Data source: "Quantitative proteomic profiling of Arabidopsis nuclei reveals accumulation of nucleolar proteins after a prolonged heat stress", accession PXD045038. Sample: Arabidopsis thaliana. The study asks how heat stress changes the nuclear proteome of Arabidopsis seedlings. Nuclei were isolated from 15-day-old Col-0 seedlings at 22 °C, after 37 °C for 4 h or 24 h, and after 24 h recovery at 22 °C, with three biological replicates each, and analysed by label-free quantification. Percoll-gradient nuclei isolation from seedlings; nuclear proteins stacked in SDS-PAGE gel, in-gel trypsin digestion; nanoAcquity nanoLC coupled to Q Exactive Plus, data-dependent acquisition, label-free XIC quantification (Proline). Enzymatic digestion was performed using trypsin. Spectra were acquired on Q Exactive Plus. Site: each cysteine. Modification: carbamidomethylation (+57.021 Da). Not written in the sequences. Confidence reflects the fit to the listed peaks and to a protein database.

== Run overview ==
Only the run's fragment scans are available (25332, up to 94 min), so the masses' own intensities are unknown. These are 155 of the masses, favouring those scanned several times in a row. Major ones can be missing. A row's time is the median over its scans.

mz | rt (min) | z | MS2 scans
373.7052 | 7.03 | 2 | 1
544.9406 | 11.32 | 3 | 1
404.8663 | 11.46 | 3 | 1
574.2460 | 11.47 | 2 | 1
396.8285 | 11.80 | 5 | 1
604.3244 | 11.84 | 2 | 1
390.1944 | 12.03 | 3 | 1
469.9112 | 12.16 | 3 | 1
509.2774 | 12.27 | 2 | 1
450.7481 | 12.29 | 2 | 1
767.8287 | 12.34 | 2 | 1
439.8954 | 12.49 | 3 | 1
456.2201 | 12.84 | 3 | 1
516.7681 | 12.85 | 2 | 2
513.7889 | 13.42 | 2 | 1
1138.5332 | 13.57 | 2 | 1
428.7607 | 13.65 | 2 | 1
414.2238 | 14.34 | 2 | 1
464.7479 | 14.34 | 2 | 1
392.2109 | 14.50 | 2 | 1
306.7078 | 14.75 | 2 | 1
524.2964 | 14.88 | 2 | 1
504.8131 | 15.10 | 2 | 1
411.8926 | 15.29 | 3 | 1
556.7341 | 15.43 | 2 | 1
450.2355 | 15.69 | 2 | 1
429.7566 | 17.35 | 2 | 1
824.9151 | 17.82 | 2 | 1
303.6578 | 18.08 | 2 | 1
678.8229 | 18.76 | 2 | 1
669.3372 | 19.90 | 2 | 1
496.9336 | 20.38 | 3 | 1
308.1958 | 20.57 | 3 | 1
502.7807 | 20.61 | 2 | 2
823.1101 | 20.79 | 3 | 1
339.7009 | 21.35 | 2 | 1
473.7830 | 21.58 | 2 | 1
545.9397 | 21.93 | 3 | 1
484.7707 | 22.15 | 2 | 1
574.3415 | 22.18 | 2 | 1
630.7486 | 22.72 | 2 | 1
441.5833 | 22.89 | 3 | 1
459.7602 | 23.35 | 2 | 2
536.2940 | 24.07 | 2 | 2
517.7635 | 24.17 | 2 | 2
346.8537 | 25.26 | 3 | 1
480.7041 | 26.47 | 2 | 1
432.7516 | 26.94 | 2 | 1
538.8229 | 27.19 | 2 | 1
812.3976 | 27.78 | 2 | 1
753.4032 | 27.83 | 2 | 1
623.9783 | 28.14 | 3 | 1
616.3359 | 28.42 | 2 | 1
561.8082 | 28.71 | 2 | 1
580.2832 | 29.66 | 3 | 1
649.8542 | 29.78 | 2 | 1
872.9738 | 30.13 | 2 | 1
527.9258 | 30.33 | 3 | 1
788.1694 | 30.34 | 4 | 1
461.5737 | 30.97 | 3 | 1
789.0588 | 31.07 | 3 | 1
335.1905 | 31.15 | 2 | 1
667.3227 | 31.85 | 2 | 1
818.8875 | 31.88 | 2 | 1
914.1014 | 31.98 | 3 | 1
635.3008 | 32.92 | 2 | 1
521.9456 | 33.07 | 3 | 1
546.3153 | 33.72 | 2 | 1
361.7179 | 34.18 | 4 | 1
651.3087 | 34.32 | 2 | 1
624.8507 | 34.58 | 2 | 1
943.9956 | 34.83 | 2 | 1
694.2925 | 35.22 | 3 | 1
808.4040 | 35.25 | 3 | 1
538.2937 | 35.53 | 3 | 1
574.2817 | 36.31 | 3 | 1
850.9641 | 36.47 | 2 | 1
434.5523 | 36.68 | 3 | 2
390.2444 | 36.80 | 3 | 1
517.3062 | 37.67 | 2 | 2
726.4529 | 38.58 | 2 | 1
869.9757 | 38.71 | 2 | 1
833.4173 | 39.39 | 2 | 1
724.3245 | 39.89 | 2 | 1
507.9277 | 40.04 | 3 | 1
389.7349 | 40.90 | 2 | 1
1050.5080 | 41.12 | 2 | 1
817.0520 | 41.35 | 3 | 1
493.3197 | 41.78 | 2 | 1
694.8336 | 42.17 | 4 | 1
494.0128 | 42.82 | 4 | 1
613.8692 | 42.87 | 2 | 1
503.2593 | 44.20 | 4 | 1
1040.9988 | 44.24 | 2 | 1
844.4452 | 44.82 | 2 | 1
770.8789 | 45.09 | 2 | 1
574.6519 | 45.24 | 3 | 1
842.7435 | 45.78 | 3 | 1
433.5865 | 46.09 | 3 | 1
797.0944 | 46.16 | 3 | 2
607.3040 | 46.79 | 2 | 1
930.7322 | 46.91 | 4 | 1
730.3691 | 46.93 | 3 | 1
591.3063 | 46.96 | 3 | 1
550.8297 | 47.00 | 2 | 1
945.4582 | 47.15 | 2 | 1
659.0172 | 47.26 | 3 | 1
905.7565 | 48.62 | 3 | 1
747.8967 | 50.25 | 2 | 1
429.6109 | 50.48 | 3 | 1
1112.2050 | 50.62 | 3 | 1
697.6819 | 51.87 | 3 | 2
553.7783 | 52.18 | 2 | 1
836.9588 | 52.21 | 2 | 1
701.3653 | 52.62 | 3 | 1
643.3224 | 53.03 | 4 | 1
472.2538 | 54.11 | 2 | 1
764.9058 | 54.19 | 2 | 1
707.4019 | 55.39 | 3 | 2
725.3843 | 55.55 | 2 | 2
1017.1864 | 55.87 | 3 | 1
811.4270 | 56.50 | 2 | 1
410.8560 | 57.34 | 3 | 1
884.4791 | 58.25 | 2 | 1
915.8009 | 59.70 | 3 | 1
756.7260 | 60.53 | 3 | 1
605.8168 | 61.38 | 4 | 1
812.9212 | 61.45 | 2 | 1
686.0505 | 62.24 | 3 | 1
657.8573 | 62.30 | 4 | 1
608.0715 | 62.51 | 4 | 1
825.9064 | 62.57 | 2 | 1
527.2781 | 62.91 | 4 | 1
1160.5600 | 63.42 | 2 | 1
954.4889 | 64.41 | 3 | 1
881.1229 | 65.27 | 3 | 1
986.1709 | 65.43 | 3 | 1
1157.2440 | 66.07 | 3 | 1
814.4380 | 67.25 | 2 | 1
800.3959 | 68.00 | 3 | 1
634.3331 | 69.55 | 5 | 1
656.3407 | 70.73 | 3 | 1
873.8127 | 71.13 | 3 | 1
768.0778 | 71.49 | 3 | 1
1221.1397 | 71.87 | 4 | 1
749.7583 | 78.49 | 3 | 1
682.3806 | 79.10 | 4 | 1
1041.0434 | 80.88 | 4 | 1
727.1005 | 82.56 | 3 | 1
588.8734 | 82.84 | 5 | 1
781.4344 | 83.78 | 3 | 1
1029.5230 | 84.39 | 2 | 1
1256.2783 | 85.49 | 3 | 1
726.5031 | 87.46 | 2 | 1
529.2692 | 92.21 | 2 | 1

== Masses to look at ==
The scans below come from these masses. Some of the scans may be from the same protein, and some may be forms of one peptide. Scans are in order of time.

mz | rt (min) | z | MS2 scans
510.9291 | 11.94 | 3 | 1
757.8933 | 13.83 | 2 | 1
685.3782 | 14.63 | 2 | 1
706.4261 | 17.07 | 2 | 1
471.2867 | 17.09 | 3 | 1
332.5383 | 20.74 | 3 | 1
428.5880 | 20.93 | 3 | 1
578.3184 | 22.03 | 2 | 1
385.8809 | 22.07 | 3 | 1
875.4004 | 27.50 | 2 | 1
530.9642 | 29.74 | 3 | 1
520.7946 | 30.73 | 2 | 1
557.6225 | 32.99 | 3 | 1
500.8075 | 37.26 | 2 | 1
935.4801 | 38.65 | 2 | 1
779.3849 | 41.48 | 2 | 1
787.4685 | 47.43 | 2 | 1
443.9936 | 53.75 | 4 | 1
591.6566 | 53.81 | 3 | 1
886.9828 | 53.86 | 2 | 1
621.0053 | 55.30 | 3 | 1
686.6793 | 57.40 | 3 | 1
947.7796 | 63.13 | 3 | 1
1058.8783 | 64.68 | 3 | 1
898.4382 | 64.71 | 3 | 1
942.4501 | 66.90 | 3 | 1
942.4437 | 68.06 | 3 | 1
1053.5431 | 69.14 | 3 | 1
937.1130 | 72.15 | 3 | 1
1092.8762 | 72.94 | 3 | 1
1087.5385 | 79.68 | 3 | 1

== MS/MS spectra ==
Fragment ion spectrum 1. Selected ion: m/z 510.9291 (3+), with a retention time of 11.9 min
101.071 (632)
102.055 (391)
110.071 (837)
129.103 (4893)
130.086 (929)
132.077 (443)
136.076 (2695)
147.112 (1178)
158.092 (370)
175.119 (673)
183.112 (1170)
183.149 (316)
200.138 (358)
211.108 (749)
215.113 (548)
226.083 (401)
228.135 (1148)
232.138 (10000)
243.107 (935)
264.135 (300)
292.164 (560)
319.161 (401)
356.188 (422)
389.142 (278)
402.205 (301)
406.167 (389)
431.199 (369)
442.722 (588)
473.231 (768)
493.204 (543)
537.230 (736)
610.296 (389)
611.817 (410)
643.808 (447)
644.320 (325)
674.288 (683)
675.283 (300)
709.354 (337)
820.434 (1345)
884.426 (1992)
Suggested sequence: LNQYKPIHAM[+15.9949]GDK, probability 0.99
Protein: REF/SRPP-like protein At1g67360 (At1g67360, Q9FYF7)
Assigned peaks:
- Imm-Q, 101.07
- Imm-H, 110.07
- y1-H2O, 129.10
- y1-NH3, 130.09
- Imm-Y, 136.08
- y1, 147.11
- a2, 200.14
- b2-NH3, 211.11
- b2, 228.14
- y3, 319.16
- b3, 356.19
- internal-NQY, 406.17
- y8++, 442.72
- y12+++, 473.23
- y5, 537.23
- y6-CH4SO, 610.30
- y11-NH3++, 643.81
- y6, 674.29
- y12++, 709.35
- y8, 884.43

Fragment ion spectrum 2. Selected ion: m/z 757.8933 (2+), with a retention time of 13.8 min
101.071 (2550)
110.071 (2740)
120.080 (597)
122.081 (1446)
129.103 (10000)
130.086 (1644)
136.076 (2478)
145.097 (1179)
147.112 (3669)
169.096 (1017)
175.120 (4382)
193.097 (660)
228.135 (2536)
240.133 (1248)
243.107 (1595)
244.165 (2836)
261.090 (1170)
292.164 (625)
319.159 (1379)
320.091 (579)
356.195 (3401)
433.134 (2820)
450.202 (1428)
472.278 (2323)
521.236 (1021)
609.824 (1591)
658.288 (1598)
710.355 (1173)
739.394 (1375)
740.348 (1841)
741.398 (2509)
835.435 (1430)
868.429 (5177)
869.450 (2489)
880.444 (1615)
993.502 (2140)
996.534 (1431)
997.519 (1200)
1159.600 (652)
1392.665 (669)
Relative to scan 1, the neutral mass is about 15.99 Da lighter. Recurring here: that scan's b2, b3, y1 and y3. Moved by the same mass: that scan's y5 to 521.24, y6 to 658.29, y8 to 868.43.
Suggested sequence: LNQYKPIHAMGDK, probability 0.99
Protein: REF/SRPP-like protein At1g67360 (At1g67360, Q9FYF7)
Assigned peaks:
- Imm-Q, 101.07
- Imm-H, 110.07
- y1-H2O, 129.10
- y1-NH3, 130.09
- Imm-Y, 136.08
- y1, 147.11
- b2, 228.14
- y3, 319.16
- b3, 356.20
- y4, 450.20
- y5, 521.24
- y6, 658.29
- y8, 868.43
- y9, 996.53
- y10, 1159.60

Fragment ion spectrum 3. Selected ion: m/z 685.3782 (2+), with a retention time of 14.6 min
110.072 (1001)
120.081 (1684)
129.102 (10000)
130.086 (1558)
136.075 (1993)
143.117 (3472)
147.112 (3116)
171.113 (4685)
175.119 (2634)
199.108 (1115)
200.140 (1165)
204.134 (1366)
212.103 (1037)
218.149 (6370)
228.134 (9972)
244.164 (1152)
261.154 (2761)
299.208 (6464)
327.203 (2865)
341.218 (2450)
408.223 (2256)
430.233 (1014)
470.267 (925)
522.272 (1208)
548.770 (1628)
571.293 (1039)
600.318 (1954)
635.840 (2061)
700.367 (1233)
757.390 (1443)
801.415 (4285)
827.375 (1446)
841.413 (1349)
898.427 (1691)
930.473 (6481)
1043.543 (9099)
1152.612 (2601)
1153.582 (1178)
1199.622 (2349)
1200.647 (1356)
Suggested sequence: VAGVLETNRPDAK, probability 0.99
Protein: 26S proteasome non-ATPase regulatory subunit 6 homolog (RPN7, Q93Y35)
Assigned peaks:
- y1-H2O, 129.10
- y1-NH3, 130.09
- a2, 143.12
- y1, 147.11
- b2, 171.11
- a3, 200.14
- y2, 218.15
- b3, 228.13
- a4, 299.21
- b4, 327.20
- internal-AGVL, 341.22
- y4, 430.23
- y9++, 522.27
- y11++, 600.32
- y12++, 635.84
- y6, 700.37
- y7, 801.42
- y8, 930.47
- y9, 1043.54
- b11, 1152.61
- y11, 1199.62

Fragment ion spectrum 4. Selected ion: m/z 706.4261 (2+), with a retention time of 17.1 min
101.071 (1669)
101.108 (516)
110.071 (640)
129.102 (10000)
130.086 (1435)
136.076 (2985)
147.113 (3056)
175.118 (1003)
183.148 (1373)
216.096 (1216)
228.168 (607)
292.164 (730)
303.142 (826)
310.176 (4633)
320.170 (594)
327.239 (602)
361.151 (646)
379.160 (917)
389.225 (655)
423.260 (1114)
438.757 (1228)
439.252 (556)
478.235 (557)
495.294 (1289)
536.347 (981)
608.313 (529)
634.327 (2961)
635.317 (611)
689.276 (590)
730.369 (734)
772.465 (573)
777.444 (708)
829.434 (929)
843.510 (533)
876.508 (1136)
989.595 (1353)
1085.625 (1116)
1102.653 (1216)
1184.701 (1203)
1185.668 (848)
Suggested sequence: KVVNQAHVLIYK, probability 0.99
Protein: REF/SRPP-like protein At1g67360 (At1g67360, Q9FYF7)
Assigned peaks:
- Imm-Q, 101.07
- a1, 101.11
- Imm-H, 110.07
- y1-H2O, 129.10
- y1-NH3, 130.09
- Imm-Y, 136.08
- y1, 147.11
- b2, 228.17
- y2-H2O, 292.16
- y2, 310.18
- b3, 327.24
- b7++, 389.23
- y3, 423.26
- b8++, 438.76
- b9++, 495.29
- y4, 536.35
- y6, 772.47
- b7, 777.44
- y7, 843.51
- b8, 876.51
- b9, 989.60
- y9, 1085.63
- b10, 1102.65
- y10, 1184.70

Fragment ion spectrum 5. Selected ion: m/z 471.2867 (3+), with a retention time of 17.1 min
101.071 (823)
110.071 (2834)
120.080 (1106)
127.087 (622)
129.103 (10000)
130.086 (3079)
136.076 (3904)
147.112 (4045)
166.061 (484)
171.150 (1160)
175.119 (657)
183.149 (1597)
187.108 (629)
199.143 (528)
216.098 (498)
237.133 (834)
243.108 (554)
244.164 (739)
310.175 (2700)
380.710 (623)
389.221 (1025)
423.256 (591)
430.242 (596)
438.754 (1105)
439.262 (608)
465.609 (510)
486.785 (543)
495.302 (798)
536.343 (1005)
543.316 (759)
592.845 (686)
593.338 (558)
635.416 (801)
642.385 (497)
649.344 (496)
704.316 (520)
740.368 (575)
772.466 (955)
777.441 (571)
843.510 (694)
Same neutral mass as scan 4, in a different charge state and at about the same time. Shared peaks include that scan's b8++, b9++, y1, y2, y3, y4, y6 and y7.
Suggested sequence: KVVNQAHVLIYK, probability 0.99
Protein: REF/SRPP-like protein At1g67360 (At1g67360, Q9FYF7)
Assigned peaks:
- Imm-Q, 101.07
- Imm-H, 110.07
- y1-H2O, 129.10
- y1-NH3, 130.09
- Imm-Y, 136.08
- y1, 147.11
- internal-VV-CO, 171.15
- internal-VV, 199.14
- internal-HV, 237.13
- internal-NQ, 243.11
- y2, 310.18
- b7-NH3++, 380.71
- b7++, 389.22
- y3, 423.26
- b8-NH3++, 430.24
- b8++, 438.75
- precursor-NH3+++, 465.61
- b9-NH3++, 486.79
- b9++, 495.30
- y4, 536.34
- y9++, 543.32
- y10++, 592.85
- y5, 635.42
- y11++, 642.39
- y6, 772.47
- b7, 777.44
- y7, 843.51

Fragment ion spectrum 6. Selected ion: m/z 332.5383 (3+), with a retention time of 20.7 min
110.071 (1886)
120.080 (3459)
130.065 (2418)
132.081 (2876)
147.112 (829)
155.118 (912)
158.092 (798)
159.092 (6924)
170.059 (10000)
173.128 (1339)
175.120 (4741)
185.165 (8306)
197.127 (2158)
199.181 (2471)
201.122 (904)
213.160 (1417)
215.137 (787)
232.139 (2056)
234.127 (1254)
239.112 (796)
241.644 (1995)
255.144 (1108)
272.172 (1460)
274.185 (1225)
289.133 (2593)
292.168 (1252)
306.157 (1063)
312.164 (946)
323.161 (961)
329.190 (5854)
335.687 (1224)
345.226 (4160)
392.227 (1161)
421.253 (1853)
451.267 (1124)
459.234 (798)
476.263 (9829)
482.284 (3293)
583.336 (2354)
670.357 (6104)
Suggested sequence: VILSTHLGR, probability 0.90
Protein: Phosphoglycerate kinase 1, chloroplastic (PGK1, Q9LD57) (or a close relative)
Assigned peaks:
- Imm-H, 110.07
- y1-NH3, 158.09
- y1, 175.12
- a2, 185.17
- b2, 213.16
- y2, 232.14
- y4++, 241.64
- y5++, 292.17
- y6++, 335.69
- y3, 345.23
- y7++, 392.23
- y4, 482.28
- y5, 583.34
- y6, 670.36

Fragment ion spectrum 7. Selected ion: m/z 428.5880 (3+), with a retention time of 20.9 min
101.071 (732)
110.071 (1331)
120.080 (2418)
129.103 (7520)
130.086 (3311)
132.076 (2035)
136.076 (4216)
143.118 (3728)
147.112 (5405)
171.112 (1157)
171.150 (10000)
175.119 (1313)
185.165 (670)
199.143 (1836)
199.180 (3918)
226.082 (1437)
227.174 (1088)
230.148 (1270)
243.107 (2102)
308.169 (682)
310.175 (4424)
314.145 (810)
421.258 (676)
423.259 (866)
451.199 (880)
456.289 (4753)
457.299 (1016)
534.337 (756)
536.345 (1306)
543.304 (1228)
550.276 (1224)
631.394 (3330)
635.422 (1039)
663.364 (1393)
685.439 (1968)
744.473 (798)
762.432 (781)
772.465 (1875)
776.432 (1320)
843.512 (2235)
Relative to scan 4, the neutral mass is about 128.10 Da lighter. The peaks in common include scan 4's y1, y2, y3, y4, y6 and y7. Shifted by that mass: that scan's b3 to 199.14 (b2 here).
Suggested sequence: VVNQAHVLIYK, probability 0.99
Protein: REF/SRPP-like protein At1g67360 (At1g67360, Q9FYF7)
Assigned peaks:
- Imm-Q, 101.07
- Imm-H, 110.07
- y1-H2O, 129.10
- y1-NH3, 130.09
- Imm-Y, 136.08
- y1, 147.11
- a2, 171.15
- b2, 199.14
- internal-LI-CO, 199.18
- internal-LI, 227.17
- internal-NQ, 243.11
- internal-AHV, 308.17
- y2, 310.18
- internal-NQA, 314.15
- y3, 423.26
- y4, 536.35
- y9++, 543.30
- y5, 635.42
- y6, 772.47
- y7, 843.51

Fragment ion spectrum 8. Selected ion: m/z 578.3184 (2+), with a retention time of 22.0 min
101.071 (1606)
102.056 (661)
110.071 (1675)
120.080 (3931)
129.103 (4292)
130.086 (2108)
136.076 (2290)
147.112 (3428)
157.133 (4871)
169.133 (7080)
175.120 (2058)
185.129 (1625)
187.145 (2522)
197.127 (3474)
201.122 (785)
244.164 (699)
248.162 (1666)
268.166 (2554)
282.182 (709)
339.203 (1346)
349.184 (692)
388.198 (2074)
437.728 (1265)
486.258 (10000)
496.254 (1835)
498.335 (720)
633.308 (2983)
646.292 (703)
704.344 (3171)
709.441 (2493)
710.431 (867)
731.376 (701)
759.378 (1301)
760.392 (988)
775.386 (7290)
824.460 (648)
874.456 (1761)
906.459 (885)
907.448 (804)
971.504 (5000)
Suggested sequence: ALPVAAHFSSR, probability 0.99
Protein: REF/SRPP-like protein At1g67360 (At1g67360, Q9FYF7)
Assigned peaks:
- Imm-H, 110.07
- Imm-F, 120.08
- a2, 157.13
- internal-PV-CO, 169.13
- y1, 175.12
- b2, 185.13
- internal-PV, 197.13
- internal-PVA, 268.17
- b3, 282.18
- internal-PVAA, 339.20
- y3, 349.18
- y7++, 388.20
- y8++, 437.73
- y9++, 486.26
- y4, 496.25
- y5, 633.31
- y6, 704.34
- y7, 775.39
- y8, 874.46
- y9, 971.50

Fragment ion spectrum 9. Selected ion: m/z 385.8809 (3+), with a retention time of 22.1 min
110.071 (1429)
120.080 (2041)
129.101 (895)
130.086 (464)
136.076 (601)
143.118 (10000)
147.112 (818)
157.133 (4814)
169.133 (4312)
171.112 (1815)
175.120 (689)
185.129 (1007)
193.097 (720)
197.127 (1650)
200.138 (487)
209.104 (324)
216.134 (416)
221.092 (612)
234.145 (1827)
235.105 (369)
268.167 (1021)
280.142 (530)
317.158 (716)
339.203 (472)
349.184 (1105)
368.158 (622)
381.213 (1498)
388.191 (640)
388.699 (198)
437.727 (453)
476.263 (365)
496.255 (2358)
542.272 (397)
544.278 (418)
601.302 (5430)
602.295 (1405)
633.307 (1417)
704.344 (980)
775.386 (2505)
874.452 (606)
Same neutral mass as scan 8, in a different charge state and at about the same time. Shared peaks include scan 8's y3, y4, y5, y6, y7, y7++, y8 and y8++.
Suggested sequence: ALPVAAHFSSR, probability 0.99
Protein: REF/SRPP-like protein At1g67360 (At1g67360, Q9FYF7)
Assigned peaks:
- Imm-H, 110.07
- Imm-F, 120.08
- a2, 157.13
- y1, 175.12
- b2, 185.13
- internal-PVA, 268.17
- internal-AAH, 280.14
- y5++, 317.16
- internal-PVAA, 339.20
- y3, 349.18
- y7++, 388.19
- y8++, 437.73
- internal-PVAAH, 476.26
- y4, 496.26
- y5, 633.31
- y6, 704.34
- y7, 775.39
- y8, 874.45

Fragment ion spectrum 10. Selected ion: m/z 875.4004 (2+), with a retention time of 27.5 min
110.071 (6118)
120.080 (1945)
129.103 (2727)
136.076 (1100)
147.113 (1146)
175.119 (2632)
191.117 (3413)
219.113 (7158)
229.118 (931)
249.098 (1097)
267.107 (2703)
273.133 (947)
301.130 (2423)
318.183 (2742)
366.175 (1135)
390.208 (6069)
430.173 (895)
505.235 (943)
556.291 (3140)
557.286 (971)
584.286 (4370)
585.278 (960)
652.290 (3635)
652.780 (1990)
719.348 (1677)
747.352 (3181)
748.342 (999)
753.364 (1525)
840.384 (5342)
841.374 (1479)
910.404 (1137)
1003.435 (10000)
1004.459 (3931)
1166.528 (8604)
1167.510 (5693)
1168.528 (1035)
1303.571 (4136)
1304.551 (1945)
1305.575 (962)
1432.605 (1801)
Suggested sequence: AFVEHYYSTFDTNR, probability 0.99
Protein: Nuclear transport factor 2B (NTF2B, Q9C7F5)
Assigned peaks:
- Imm-H, 110.07
- Imm-F, 120.08
- Imm-Y, 136.08
- y1, 175.12
- a2, 191.12
- b2, 219.11
- internal-VE, 229.12
- internal-EH-H2O, 249.10
- internal-EH, 267.11
- internal-HY-CO, 273.13
- internal-HY, 301.13
- b3, 318.18
- internal-VEH, 366.18
- y3, 390.21
- internal-EHY, 430.17
- y4, 505.24
- a5, 556.29
- b5, 584.29
- y10++, 652.29
- a6, 719.35
- b6, 747.35
- y6, 753.36
- y7, 840.38
- b7, 910.40
- y8, 1003.44
- y9, 1166.53
- y10, 1303.57
- y11, 1432.61

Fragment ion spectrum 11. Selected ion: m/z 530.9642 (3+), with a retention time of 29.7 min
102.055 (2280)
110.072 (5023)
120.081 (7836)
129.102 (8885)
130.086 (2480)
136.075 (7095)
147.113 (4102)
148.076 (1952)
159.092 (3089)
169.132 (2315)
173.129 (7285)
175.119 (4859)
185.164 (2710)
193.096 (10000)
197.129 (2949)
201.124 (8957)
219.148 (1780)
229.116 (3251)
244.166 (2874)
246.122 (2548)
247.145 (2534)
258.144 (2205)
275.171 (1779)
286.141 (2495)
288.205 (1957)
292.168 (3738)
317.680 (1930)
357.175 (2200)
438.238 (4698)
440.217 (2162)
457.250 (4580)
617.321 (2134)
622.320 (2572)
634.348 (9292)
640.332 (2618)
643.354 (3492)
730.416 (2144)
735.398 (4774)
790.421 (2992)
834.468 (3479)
Suggested sequence: VEGAVTTVVTPVYQK, probability 0.99
Protein: REF/SRPP-like protein At1g67360 (At1g67360, Q9FYF7)
Assigned peaks:
- Imm-E, 102.06
- y1-H2O, 129.10
- y1-NH3, 130.09
- Imm-Y, 136.08
- y1, 147.11
- internal-PV-CO, 169.13
- internal-PV, 197.13
- a2, 201.12
- b2, 229.12
- a3, 258.14
- y2, 275.17
- b3, 286.14
- y5++, 317.68
- b4, 357.18
- y3, 438.24
- y5-NH3, 617.32
- y5, 634.35
- b7-H2O, 640.33
- y6, 735.40
- y7, 834.47

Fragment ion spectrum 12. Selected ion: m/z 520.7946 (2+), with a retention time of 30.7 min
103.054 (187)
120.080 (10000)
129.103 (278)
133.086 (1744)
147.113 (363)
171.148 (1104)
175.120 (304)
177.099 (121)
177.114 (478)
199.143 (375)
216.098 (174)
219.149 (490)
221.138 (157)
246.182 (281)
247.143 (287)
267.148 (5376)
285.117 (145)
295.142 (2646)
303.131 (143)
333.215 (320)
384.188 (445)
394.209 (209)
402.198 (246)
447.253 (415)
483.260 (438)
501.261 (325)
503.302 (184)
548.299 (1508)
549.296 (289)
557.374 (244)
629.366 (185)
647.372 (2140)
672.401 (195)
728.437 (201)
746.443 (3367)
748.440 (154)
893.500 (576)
Suggested sequence: FFVVTNSVK, probability 0.99
Protein: REF/SRPP-like protein At1g67360 (At1g67360, Q9FYF7)
Assigned peaks:
- Imm-F, 120.08
- y1-H2O, 129.10
- y1, 147.11
- internal-VV-CO, 171.15
- internal-VV, 199.14
- internal-TN, 216.10
- internal-FV-CO, 219.15
- y2, 246.18
- internal-FV, 247.14
- a2, 267.15
- internal-TNS-H2O, 285.12
- b2, 295.14
- internal-TNS, 303.13
- y3, 333.22
- b3, 394.21
- internal-VTNS, 402.20
- y4, 447.25
- y5, 548.30
- y6-H2O, 629.37
- y6, 647.37
- y7-H2O, 728.44
- y7, 746.44
- y8, 893.50

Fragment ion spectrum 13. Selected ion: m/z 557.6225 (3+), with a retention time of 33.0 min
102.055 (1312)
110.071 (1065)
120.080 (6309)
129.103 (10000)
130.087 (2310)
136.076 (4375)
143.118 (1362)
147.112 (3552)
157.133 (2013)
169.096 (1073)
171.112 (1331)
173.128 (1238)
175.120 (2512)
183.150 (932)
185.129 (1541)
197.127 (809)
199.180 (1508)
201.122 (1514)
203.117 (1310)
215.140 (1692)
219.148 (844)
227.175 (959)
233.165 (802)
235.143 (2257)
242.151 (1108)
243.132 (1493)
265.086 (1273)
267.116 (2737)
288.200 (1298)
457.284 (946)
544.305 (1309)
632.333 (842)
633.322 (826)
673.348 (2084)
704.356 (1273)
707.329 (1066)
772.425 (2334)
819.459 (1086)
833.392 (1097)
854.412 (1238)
Suggested sequence: M[+15.9949]FIESFKVESPNVK, probability 0.90
Protein: Inositol-3-phosphate synthase isozyme 1 (IPS1, P42801) (or a close relative)
Assigned peaks:
- Imm-E, 102.06
- Imm-F, 120.08
- y1-H2O, 129.10
- y1-NH3, 130.09
- y1, 147.11
- a2, 267.12
- y4, 457.28
- y5, 544.31
- y11++, 632.33
- y6, 673.35
- y7, 772.43

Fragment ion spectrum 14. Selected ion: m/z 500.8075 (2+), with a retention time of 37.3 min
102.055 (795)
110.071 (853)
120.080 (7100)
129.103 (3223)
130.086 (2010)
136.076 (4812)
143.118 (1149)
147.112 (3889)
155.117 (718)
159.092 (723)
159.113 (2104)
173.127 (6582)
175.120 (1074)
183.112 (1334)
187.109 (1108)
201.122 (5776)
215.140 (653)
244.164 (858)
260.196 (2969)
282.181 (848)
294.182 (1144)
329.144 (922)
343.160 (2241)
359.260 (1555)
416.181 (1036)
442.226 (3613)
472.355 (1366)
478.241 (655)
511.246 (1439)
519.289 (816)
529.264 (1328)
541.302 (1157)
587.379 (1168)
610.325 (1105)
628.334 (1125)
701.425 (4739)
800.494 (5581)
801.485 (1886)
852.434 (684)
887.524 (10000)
Suggested sequence: ISVNDLVIK, probability 0.99
Protein: Dihydrolipoyllysine-residue acetyltransferase component 2 of pyruvate dehydrogenase complex, mitochondrial (At3g13930, Q8RWN9)
Assigned peaks:
- y1-H2O, 129.10
- y1-NH3, 130.09
- y1, 147.11
- internal-SV-CO, 159.11
- a2, 173.13
- b2-H2O, 183.11
- internal-SV, 187.11
- b2, 201.12
- y2, 260.20
- b3-H2O, 282.18
- internal-VND, 329.14
- y3, 359.26
- internal-SVND, 416.18
- y4, 472.36
- b5-H2O, 511.25
- b5, 529.26
- y5, 587.38
- y6, 701.43
- y7, 800.49
- y8, 887.52

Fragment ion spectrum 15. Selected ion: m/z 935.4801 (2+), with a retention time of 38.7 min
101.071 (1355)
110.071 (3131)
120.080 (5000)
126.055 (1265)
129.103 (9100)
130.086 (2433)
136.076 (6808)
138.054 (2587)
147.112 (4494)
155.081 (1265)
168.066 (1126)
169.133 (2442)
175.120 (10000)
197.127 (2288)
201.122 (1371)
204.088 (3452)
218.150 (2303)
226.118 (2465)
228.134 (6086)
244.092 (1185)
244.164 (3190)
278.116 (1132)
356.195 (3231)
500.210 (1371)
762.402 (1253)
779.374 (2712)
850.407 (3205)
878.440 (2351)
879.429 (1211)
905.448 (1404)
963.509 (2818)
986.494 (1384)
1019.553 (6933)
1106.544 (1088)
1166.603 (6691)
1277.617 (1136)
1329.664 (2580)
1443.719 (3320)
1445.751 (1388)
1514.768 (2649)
Suggested sequence: VQQANYFGSLTQASSIR, probability 0.99
Protein: Inositol-3-phosphate synthase isozyme 1 (IPS1, P42801) (or a close relative)
Assigned peaks:
- Imm-Q, 101.07
- Imm-F, 120.08
- Imm-Y, 136.08
- y1, 175.12
- internal-SL, 201.12
- b2, 228.13
- internal-NY, 278.12
- b3, 356.20
- y7, 762.40
- y10, 1019.55
- y11, 1166.60
- y12, 1329.66
- y13, 1443.72
- y14, 1514.77

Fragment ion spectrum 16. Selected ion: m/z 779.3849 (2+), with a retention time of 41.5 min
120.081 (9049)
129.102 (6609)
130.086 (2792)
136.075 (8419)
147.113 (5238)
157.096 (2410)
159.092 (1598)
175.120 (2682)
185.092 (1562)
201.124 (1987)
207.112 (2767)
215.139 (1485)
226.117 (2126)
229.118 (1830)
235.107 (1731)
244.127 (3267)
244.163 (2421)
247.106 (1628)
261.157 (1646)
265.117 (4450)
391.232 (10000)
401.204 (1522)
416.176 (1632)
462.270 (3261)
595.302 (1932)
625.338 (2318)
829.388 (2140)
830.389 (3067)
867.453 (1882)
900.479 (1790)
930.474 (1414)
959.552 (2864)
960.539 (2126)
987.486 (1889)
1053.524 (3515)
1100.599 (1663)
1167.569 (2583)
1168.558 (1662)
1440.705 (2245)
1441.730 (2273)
Suggested sequence: VGSFNGEEIYAPFK, probability 0.99
Protein: Inositol-3-phosphate synthase isozyme 1 (IPS1, P42801) (or a close relative)
Assigned peaks:
- Imm-F, 120.08
- a2, 129.10
- y1-NH3, 130.09
- Imm-Y, 136.08
- y1, 147.11
- b2, 157.10
- internal-SF-CO, 207.11
- b3-H2O, 226.12
- internal-SF, 235.11
- b3, 244.13
- y3, 391.23
- y4, 462.27
- y5, 625.34
- y7, 867.45
- y9, 1053.52
- y10, 1167.57
- y13-H2O, 1440.71

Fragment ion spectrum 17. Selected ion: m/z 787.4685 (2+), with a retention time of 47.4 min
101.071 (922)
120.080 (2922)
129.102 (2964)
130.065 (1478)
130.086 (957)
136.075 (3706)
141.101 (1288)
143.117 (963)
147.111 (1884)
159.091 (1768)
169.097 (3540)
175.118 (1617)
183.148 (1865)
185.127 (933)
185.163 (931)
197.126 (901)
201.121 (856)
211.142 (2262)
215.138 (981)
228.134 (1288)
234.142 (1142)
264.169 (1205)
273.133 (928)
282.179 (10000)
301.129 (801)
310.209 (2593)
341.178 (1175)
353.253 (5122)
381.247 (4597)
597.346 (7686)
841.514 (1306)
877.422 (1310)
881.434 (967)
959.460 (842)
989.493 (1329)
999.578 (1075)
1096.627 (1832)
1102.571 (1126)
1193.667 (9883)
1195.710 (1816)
Suggested sequence: APLVPPGTPVINALSK, probability 0.99
Protein: Inositol-3-phosphate synthase isozyme 1 (IPS1, P42801)
Assigned peaks:
- y1-H2O, 129.10
- y1-NH3, 130.09
- a2, 141.10
- y1, 147.11
- b2, 169.10
- internal-PL-CO, 183.15
- internal-AL, 185.13
- internal-VP, 197.13
- internal-LS, 201.12
- internal-PL, 211.14
- internal-IN, 228.13
- y2, 234.14
- b3-H2O, 264.17
- b3, 282.18
- internal-PLV, 310.21
- a4, 353.25
- b4, 381.25
- y12++, 597.35
- y8, 841.51
- y10, 999.58
- y11, 1096.63
- y12, 1193.67

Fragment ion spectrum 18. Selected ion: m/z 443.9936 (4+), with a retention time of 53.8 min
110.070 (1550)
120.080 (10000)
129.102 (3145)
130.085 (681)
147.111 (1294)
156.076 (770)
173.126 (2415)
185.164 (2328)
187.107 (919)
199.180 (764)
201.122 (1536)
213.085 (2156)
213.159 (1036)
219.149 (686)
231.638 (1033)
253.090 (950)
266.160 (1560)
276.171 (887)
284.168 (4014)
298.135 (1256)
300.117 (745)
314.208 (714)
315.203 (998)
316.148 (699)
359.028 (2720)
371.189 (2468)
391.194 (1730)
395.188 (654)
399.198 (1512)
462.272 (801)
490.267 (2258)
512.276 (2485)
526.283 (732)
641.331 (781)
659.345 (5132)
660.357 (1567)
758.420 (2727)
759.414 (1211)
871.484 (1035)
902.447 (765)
Suggested sequence: FKDVPDSLLVFLDHK, probability 0.99
Protein: REF/SRPP-like protein At1g67360 (At1g67360, Q9FYF7)
Assigned peaks:
- Imm-H, 110.07
- Imm-F, 120.08
- y1-H2O, 129.10
- y1-NH3, 130.09
- y1, 147.11
- internal-SL-CO, 173.13
- internal-LV-CO, 185.16
- internal-SL, 201.12
- internal-PD, 213.09
- internal-LV, 213.16
- internal-DH, 253.09
- y2-H2O, 266.16
- b2, 276.17
- y2, 284.17
- internal-DSL-H2O, 298.14
- internal-PDS, 300.12
- internal-DSL, 316.15
- y6-NH3++, 371.19
- b3, 391.19
- b7++, 395.19
- y3, 399.20
- b4, 490.27
- y4, 512.28
- internal-PDSLL, 526.28
- y5-H2O, 641.33
- y5, 659.35
- y6, 758.42
- y7, 871.48
- b8, 902.45

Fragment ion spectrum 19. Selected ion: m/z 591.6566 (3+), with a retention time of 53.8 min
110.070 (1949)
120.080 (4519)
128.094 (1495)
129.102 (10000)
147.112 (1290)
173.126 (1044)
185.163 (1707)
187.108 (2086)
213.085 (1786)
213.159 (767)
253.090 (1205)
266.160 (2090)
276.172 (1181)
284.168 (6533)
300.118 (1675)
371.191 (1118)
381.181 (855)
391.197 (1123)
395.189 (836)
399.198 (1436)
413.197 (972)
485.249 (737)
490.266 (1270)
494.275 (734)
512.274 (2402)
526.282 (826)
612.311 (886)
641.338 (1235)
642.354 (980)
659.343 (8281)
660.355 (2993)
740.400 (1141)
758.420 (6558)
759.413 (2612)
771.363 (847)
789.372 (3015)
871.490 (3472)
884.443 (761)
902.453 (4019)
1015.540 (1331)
Same neutral mass as scan 18, at another charge and at about the same time. Recurring here: that scan's b8, y1, y2, y3, y4, y5, y6 and y7.
Suggested sequence: FKDVPDSLLVFLDHK, probability 0.99
Protein: REF/SRPP-like protein At1g67360 (At1g67360, Q9FYF7)
Assigned peaks:
- Imm-H, 110.07
- Imm-F, 120.08
- y1-H2O, 129.10
- y1, 147.11
- internal-LV-CO, 185.16
- internal-PD, 213.09
- internal-LV, 213.16
- internal-DH, 253.09
- y2-H2O, 266.16
- b2, 276.17
- y2, 284.17
- internal-PDS, 300.12
- y6-NH3++, 371.19
- y3-H2O, 381.18
- b3, 391.20
- b7++, 395.19
- y3, 399.20
- internal-PDSL, 413.20
- b4, 490.27
- y4-H2O, 494.28
- y4, 512.27
- internal-PDSLL, 526.28
- y5-H2O, 641.34
- y11++, 642.35
- y5, 659.34
- y6-H2O, 740.40
- y6, 758.42
- b7-H2O, 771.36
- b7, 789.37
- y7, 871.49
- b8-H2O, 884.44
- b8, 902.45
- b9, 1015.54

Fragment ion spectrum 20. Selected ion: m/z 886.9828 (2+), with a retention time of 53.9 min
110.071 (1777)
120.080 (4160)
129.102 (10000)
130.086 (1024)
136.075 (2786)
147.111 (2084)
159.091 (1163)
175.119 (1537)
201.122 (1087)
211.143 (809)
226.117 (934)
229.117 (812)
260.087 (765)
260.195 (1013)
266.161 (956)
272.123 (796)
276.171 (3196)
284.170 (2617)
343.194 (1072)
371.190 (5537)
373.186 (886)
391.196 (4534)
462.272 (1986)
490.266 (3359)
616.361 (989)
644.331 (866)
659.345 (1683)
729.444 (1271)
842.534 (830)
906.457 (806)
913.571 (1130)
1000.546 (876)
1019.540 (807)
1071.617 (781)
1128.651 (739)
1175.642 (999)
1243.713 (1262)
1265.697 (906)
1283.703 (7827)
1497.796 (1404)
The same neutral mass as scan 19, in a different charge state and at about the same time. The peaks in common include that scan's b2, b3, b4, y1, y2 and y5.
Suggested sequence: FKDVPDSLLVFLDHK, probability 0.99
Protein: REF/SRPP-like protein At1g67360 (At1g67360, Q9FYF7)
Assigned peaks:
- Imm-H, 110.07
- Imm-F, 120.08
- y1-H2O, 129.10
- y1-NH3, 130.09
- y1, 147.11
- internal-SL, 201.12
- internal-LD, 229.12
- y2-H2O, 266.16
- b2, 276.17
- y2, 284.17
- internal-KDV, 343.19
- b3-H2O, 373.19
- b3, 391.20
- a4, 462.27
- b4, 490.27
- y5, 659.35
- y9, 1071.62
- y11-H2O, 1265.70
- y11, 1283.70
- y13, 1497.80
Another precursor seems to contribute: ASSGDLDNTAIIDQILK, charge 2, m/z 887.46; its peaks: y2 260.20, y5 616.36, y6 729.44, y7 842.53, y8 913.57

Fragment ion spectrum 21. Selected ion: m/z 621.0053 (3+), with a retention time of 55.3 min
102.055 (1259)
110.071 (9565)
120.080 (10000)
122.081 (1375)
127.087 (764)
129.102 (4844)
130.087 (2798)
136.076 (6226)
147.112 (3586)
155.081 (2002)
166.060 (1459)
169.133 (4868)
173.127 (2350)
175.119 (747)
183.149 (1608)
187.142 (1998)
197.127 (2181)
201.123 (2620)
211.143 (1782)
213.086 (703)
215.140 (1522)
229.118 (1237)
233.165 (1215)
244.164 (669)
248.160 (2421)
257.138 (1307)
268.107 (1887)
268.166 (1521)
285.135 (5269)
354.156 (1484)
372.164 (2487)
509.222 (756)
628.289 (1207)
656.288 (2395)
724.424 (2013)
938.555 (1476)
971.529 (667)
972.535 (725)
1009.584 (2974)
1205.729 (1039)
Suggested sequence: FHSFHPVATILSYLTK, probability 0.99
Protein: Inositol-3-phosphate synthase isozyme 1 (IPS1, P42801) (or a close relative)
Assigned peaks:
- Imm-H, 110.07
- Imm-F, 120.08
- y1-H2O, 129.10
- y1-NH3, 130.09
- Imm-Y, 136.08
- y1, 147.11
- internal-PV-CO, 169.13
- internal-LS-CO, 173.13
- internal-TI-CO, 187.14
- internal-PV, 197.13
- internal-LS, 201.12
- internal-TI, 215.14
- y2, 248.16
- a2, 257.14
- internal-PVA, 268.17
- b2, 285.14
- b3-H2O, 354.16
- b3, 372.16
- internal-HSFH, 509.22
- b5, 656.29
- y6, 724.42
- y8, 938.56
- y9, 1009.58
- y11, 1205.73

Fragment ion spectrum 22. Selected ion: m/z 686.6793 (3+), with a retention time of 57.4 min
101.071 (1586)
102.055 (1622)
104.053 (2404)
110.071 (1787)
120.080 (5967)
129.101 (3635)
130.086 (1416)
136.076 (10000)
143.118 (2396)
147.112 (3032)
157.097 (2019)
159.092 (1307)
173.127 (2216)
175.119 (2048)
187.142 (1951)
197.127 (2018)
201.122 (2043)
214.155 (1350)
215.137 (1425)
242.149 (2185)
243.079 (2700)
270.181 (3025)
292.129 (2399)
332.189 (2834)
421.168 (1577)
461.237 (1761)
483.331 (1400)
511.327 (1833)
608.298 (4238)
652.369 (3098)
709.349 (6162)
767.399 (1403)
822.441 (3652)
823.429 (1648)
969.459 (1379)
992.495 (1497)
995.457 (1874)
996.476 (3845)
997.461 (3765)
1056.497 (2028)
Suggested sequence: VGLAGLYQEASM[+15.9949]LTFEGQK, probability 0.99
Protein: Nuclear transport factor 2B (NTF2B, Q9C7F5)
Assigned peaks:
- Imm-Q, 101.07
- Imm-E, 102.06
- Imm-M, 104.05
- Imm-F, 120.08
- a2, 129.10
- y1-NH3, 130.09
- Imm-Y, 136.08
- y1, 147.11
- b2, 157.10
- internal-LT-CO, 187.14
- internal-LT-H2O, 197.13
- internal-LT, 215.14
- internal-GLA, 242.15
- b3, 270.18
- internal-YQ, 292.13
- y3, 332.19
- internal-YQE, 421.17
- y4, 461.24
- b6, 511.33
- y5, 608.30
- y6, 709.35
- y7, 822.44
- y8, 969.46
- y9-CH4SO, 992.50
- y9, 1056.50

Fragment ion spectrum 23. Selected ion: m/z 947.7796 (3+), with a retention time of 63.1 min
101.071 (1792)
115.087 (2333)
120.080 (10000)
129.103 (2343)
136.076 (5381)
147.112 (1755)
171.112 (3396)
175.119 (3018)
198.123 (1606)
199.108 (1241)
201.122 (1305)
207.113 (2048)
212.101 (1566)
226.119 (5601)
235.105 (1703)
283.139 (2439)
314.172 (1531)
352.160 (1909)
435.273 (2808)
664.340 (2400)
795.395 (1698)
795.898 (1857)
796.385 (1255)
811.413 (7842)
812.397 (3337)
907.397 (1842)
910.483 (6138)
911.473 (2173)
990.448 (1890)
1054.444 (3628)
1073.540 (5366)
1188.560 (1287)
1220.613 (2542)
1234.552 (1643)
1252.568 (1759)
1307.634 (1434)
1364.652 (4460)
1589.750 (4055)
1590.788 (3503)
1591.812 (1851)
Suggested sequence: FSQM[+15.9949]FHLM[+15.9949]PTPQGSFYVFNDIFR, probability 0.99
Protein: Nuclear transport factor 2B (NTF2B, Q9C7F5)
Assigned peaks:
- Imm-Q, 101.07
- Imm-F, 120.08
- Imm-Y, 136.08
- internal-PT-CO, 171.11
- y1, 175.12
- internal-PQ-CO, 198.12
- internal-PT, 199.11
- a2, 207.11
- internal-PQ, 226.12
- b2, 235.11
- internal-PQG, 283.14
- y3, 435.27
- y5, 664.34
- y13++, 795.40
- y13++ iso1, 795.90
- y6, 811.41
- b7, 907.40
- y7, 910.48
- b8-CH4SO, 990.45
- b8, 1054.44
- y8, 1073.54
- y9, 1220.61
- b10-H2O, 1234.55
- b10, 1252.57
- y10, 1307.63
- y11, 1364.65
- y13, 1589.75

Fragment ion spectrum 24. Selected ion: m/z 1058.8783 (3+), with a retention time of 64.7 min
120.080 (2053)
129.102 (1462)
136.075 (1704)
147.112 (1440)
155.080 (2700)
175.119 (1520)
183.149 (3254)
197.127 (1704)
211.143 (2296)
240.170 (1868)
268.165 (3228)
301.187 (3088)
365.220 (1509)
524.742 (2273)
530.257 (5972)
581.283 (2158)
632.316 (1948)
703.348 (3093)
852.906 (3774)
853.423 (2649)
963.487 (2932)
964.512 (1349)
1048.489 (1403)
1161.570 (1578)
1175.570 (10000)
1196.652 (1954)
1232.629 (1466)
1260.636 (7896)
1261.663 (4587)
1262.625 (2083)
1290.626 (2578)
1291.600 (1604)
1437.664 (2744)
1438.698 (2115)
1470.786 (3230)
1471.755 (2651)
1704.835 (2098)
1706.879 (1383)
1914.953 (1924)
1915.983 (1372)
Suggested sequence: QLRPYM[+15.9949]ENIVPLPGIFDPDFIAANQGSR, probability 0.90
Protein: Inositol-3-phosphate synthase isozyme 1 (IPS1, P42801)
Assigned peaks:
- Imm-F, 120.08
- Imm-Y, 136.08
- internal-PG, 155.08
- y1, 175.12
- internal-PL-CO, 183.15
- internal-VP, 197.13
- internal-PL, 211.14
- internal-LPG, 268.17
- internal-PLPG, 365.22
- b8++, 524.74
- internal-PGIFD, 530.26
- b9++, 581.28
- y6, 632.32
- y7, 703.35
- y16++, 852.91
- y9, 963.49
- b8, 1048.49
- b9, 1161.57
- y11, 1175.57
- b10, 1260.64
- y12, 1290.63
- y13, 1437.66
- b12, 1470.79
- y16, 1704.84
- y18, 1914.95

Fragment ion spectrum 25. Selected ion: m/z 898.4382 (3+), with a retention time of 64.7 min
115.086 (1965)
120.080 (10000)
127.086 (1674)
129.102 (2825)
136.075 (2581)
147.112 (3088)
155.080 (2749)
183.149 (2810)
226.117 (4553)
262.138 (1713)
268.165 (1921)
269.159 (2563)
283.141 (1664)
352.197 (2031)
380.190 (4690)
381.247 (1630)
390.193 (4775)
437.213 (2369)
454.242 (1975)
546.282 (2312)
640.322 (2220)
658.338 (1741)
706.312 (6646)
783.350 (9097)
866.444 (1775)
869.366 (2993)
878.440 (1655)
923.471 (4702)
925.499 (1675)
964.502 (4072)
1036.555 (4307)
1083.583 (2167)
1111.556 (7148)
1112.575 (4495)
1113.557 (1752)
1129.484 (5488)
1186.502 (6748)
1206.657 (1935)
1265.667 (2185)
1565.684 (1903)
Suggested sequence: no confident match

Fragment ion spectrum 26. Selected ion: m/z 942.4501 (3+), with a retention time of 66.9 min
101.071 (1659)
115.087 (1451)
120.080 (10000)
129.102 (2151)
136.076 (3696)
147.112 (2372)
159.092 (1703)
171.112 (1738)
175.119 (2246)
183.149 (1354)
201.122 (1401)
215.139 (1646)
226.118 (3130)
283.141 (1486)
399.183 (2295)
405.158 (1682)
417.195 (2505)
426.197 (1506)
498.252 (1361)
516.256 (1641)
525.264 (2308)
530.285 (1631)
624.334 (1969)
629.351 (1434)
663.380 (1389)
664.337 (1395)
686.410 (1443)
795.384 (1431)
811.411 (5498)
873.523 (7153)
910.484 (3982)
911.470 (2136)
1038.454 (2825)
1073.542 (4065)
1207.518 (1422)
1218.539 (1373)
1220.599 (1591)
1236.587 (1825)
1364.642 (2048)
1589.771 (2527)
Suggested sequence: FSQMFHLM[+15.9949]PTPQGSFYVFNDIFR, probability 0.45; FSQM[+15.9949]FHLMPTPQGSFYVFNDIFR, probability 0.45
Protein: Nuclear transport factor 2B (NTF2B, Q9C7F5)
Assigned peaks, taking the likeliest candidate:
- Imm-Q, 101.07
- Imm-F, 120.08
- Imm-Y, 136.08
- y1, 175.12
- internal-PQ, 226.12
- internal-PQG, 283.14
- y5, 664.34
- y13++, 795.38
- y6, 811.41
- y7, 910.48
- b8, 1038.45
- y8, 1073.54
- b10-H2O, 1218.54
- y9, 1220.60
- y11, 1364.64
- y13, 1589.77

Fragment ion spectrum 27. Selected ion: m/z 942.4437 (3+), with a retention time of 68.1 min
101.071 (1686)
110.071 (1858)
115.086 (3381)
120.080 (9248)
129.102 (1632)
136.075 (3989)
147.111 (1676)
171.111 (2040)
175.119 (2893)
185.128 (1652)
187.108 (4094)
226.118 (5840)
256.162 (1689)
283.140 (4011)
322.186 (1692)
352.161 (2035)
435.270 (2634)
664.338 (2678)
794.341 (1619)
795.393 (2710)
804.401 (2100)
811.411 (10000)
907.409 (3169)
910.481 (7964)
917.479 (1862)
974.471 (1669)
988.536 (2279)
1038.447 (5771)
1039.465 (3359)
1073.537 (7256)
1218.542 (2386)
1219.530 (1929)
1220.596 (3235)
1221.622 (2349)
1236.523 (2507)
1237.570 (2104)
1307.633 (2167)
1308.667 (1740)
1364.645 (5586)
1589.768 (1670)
Relative to scan 23, the neutral mass is about 16.01 Da lighter. Recurring here: that scan's y6, y7, y8, y9, y10, y11, y13 and y13++. Moved by the same mass: scan 23's b8 to 1038.45.
Suggested sequence: FSQM[+15.9949]FHLMPTPQGSFYVFNDIFR, probability 0.98
Protein: Nuclear transport factor 2B (NTF2B, Q9C7F5)
Assigned peaks:
- Imm-Q, 101.07
- Imm-H, 110.07
- Imm-F, 120.08
- Imm-Y, 136.08
- y1, 175.12
- internal-PQ, 226.12
- internal-PQG, 283.14
- y2, 322.19
- y3, 435.27
- y5, 664.34
- b6, 794.34
- y13++, 795.39
- y6, 811.41
- b7, 907.41
- y7, 910.48
- b8, 1038.45
- y8, 1073.54
- b10-H2O, 1218.54
- b10-NH3, 1219.53
- y9, 1220.60
- y10, 1307.63
- y11, 1364.65
- y13, 1589.77

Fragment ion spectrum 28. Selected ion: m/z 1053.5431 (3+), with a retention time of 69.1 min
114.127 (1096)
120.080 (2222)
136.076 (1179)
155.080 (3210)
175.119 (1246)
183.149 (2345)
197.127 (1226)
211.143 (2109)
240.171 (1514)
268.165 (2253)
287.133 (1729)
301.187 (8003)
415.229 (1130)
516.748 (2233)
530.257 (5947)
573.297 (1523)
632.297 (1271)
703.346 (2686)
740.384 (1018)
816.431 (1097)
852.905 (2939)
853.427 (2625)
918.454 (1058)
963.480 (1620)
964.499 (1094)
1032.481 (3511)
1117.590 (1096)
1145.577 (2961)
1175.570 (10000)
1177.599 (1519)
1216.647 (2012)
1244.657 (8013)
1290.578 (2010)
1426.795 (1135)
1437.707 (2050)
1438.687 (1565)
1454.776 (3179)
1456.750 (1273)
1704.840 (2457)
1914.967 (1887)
Against scan 24, this peptide measures about 16.01 Da lighter. Shared peaks include that scan's y1, y7, y11, y16, y16++ and y18. Shifted by that mass, divided by the ion's charge: scan 24's b8 to 1032.48, b8++ to 516.75, b9 to 1145.58, b10 to 1244.66, b12 to 1454.78.
Suggested sequence: QLRPYMENIVPLPGIFDPDFIAANQGSR, probability 0.90
Protein: Inositol-3-phosphate synthase isozyme 1 (IPS1, P42801)
Assigned peaks:
- Imm-F, 120.08
- Imm-Y, 136.08
- internal-PG, 155.08
- y1, 175.12
- internal-PL-CO, 183.15
- internal-VP, 197.13
- internal-PL, 211.14
- internal-LPG, 268.17
- b8++, 516.75
- internal-PGIFD, 530.26
- b9++, 573.30
- y7, 703.35
- y8, 816.43
- y16++, 852.91
- b7, 918.45
- b8, 1032.48
- b9, 1145.58
- y11, 1175.57
- a10, 1216.65
- b10, 1244.66
- b12, 1454.78
- y16, 1704.84
- y18, 1914.97

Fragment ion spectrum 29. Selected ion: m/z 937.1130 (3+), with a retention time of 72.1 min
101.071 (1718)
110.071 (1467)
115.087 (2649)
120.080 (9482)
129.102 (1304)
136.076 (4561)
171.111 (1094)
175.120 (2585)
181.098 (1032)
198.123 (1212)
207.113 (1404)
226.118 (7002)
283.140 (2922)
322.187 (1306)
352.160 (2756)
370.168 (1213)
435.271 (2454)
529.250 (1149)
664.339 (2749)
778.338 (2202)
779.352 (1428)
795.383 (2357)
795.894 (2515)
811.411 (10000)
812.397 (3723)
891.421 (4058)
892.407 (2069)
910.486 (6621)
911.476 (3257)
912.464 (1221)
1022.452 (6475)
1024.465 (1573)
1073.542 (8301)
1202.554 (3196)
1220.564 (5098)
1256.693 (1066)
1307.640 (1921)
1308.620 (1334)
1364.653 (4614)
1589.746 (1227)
Relative to scan 27, this peptide measures about 15.99 Da lighter. Shared peaks include that scan's y3, y5, y6, y7, y8, y10, y11 and y13++. Moved by the same mass: that scan's b6 to 778.34, b7 to 891.42, b8 to 1022.45.
Suggested sequence: FSQMFHLMPTPQGSFYVFNDIFR, probability 0.99
Protein: Nuclear transport factor 2B (NTF2B, Q9C7F5)
Assigned peaks:
- Imm-Q, 101.07
- Imm-H, 110.07
- Imm-F, 120.08
- Imm-Y, 136.08
- y1, 175.12
- internal-PQ-CO, 198.12
- a2, 207.11
- internal-PQ, 226.12
- internal-PQG, 283.14
- y2, 322.19
- y3, 435.27
- y5, 664.34
- b6, 778.34
- y13++, 795.38
- y6, 811.41
- b7, 891.42
- y7, 910.49
- b8, 1022.45
- y8, 1073.54
- b10-H2O, 1202.55
- b10, 1220.56
- y10, 1307.64
- y11, 1364.65
- b14, 1589.75

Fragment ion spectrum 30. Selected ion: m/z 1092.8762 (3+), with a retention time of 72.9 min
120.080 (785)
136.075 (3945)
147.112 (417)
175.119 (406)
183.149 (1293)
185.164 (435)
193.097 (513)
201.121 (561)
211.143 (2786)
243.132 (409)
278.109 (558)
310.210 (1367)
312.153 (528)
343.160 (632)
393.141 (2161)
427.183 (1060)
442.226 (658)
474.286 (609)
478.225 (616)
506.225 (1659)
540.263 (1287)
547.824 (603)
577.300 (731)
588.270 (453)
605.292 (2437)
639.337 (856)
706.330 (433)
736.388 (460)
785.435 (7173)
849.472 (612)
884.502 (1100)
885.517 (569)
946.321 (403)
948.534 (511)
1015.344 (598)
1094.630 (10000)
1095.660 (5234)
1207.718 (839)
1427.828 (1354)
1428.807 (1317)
Suggested sequence: YNDLVTDM[+15.9949]TNM[+15.9949]GYSLVGYLPLVPVDDIVK, probability 0.90
Protein: REF/SRPP-like protein At1g67360 (At1g67360, Q9FYF7)
Assigned peaks:
- Imm-Y, 136.08
- y1, 147.11
- internal-LP-CO, 183.15
- internal-VT, 201.12
- internal-LP, 211.14
- b2, 278.11
- internal-PLV, 310.21
- internal-PVD, 312.15
- internal-NDL, 343.16
- b3, 393.14
- internal-NDLV, 442.23
- y4, 474.29
- a4, 478.23
- b4, 506.23
- internal-PVDDI, 540.26
- y10++, 547.82
- b5-NH3, 588.27
- b5, 605.29
- b6, 706.33
- y7, 785.44
- y8, 884.50
- y10, 1094.63
- y11, 1207.72
- y13, 1427.83

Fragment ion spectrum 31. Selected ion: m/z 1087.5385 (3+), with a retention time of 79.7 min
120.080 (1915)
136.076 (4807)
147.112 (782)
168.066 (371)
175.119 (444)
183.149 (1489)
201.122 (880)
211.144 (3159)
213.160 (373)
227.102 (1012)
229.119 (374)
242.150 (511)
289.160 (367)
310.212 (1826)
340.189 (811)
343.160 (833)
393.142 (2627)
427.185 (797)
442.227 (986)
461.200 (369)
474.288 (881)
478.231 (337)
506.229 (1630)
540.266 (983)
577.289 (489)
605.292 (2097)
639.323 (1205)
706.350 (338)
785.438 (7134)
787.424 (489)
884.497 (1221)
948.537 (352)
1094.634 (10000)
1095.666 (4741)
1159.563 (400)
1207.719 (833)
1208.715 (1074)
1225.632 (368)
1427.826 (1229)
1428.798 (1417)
Against scan 30, the neutral mass is about 16.01 Da lighter. Recurring here: scan 30's b5, y1, y4, y7, y8, y10, y11 and y13.
Suggested sequence: YNDLVTDM[+15.9949]TNMGYSLVGYLPLVPVDDIVK, probability 0.50; YNDLVTDMTNM[+15.9949]GYSLVGYLPLVPVDDIVK, probability 0.40
Protein: REF/SRPP-like protein At1g67360 (At1g67360, Q9FYF7)
Assigned peaks, taking the likeliest candidate:
- Imm-Y, 136.08
- y1, 147.11
- internal-LP-CO, 183.15
- internal-VT, 201.12
- internal-LP, 211.14
- internal-LV, 213.16
- internal-DL, 229.12
- internal-PLV, 310.21
- internal-NDL, 343.16
- b3, 393.14
- internal-PVDD, 427.19
- internal-NDLV, 442.23
- y4, 474.29
- a4, 478.23
- b4, 506.23
- internal-PVDDI, 540.27
- b5, 605.29
- b6, 706.35
- y7, 785.44
- y8, 884.50
- y10, 1094.63
- y11, 1207.72
- y11 iso1, 1208.72
- y13, 1427.83

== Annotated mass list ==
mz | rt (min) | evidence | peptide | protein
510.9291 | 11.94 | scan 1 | LNQYKPIHAM[+15.9949]GDK | At1g67360
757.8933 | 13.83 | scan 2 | LNQYKPIHAMGDK | At1g67360
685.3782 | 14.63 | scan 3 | VAGVLETNRPDAK | RPN7
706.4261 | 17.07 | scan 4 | KVVNQAHVLIYK | At1g67360
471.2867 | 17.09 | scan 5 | KVVNQAHVLIYK | At1g67360
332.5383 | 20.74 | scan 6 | VILSTHLGR | PGK1 (or a close relative)
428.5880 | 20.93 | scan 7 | VVNQAHVLIYK | At1g67360
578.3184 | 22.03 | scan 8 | ALPVAAHFSSR | At1g67360
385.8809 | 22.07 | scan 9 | ALPVAAHFSSR | At1g67360
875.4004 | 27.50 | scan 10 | AFVEHYYSTFDTNR | NTF2B
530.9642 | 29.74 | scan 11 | VEGAVTTVVTPVYQK | At1g67360
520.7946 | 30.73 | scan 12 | FFVVTNSVK | At1g67360
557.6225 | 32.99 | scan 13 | M[+15.9949]FIESFKVESPNVK | IPS1 (or a close relative)
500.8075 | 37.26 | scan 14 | ISVNDLVIK | At3g13930
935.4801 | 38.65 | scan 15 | VQQANYFGSLTQASSIR | IPS1 (or a close relative)
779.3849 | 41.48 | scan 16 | VGSFNGEEIYAPFK | IPS1 (or a close relative)
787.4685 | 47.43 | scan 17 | APLVPPGTPVINALSK | IPS1
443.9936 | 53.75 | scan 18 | FKDVPDSLLVFLDHK | At1g67360
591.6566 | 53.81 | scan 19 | FKDVPDSLLVFLDHK | At1g67360
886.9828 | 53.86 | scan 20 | FKDVPDSLLVFLDHK | At1g67360
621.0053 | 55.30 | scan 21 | FHSFHPVATILSYLTK | IPS1 (or a close relative)
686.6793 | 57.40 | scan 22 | VGLAGLYQEASM[+15.9949]LTFEGQK | NTF2B
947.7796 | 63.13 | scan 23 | FSQM[+15.9949]FHLM[+15.9949]PTPQGSFYVFNDIFR | NTF2B
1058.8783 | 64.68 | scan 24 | QLRPYM[+15.9949]ENIVPLPGIFDPDFIAANQGSR | IPS1
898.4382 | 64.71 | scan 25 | unknown | -
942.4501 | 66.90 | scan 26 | FSQMFHLM[+15.9949]PTPQGSFYVFNDIFR (site uncertain) | NTF2B
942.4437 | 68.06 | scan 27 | FSQM[+15.9949]FHLMPTPQGSFYVFNDIFR | NTF2B
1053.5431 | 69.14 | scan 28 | QLRPYMENIVPLPGIFDPDFIAANQGSR | IPS1
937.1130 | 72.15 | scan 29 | FSQMFHLMPTPQGSFYVFNDIFR | NTF2B
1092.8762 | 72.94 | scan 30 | YNDLVTDM[+15.9949]TNM[+15.9949]GYSLVGYLPLVPVDDIVK | At1g67360
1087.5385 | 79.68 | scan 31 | YNDLVTDM[+15.9949]TNMGYSLVGYLPLVPVDDIVK (site uncertain) | At1g67360

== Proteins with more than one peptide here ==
- Scans 1, 2, 4, 5, 7, 8, 9, 11, 12, 18, 19, 20, 30 and 31: 8 peptides of REF/SRPP-like protein At1g67360 (At1g67360, Q9FYF7). These scans cover residues 51-80, 98-109, 139-147 and 152-204 of its 240 residues.
- Scans 10, 22, 23, 26, 27 and 29: 3 peptides of Nuclear transport factor 2B (NTF2B, Q9C7F5). These scans cover residues 12-44 and 100-122 of its 126 residues.
- Scans 13, 15, 16, 17, 21, 24 and 28: 6 peptides of Inositol-3-phosphate synthase isozyme 1 (IPS1, P42801). These scans cover residues 1-14, 97-127, 167-194 and 454-485 of its 511 residues. 4 of the peptides could also come from a close relative.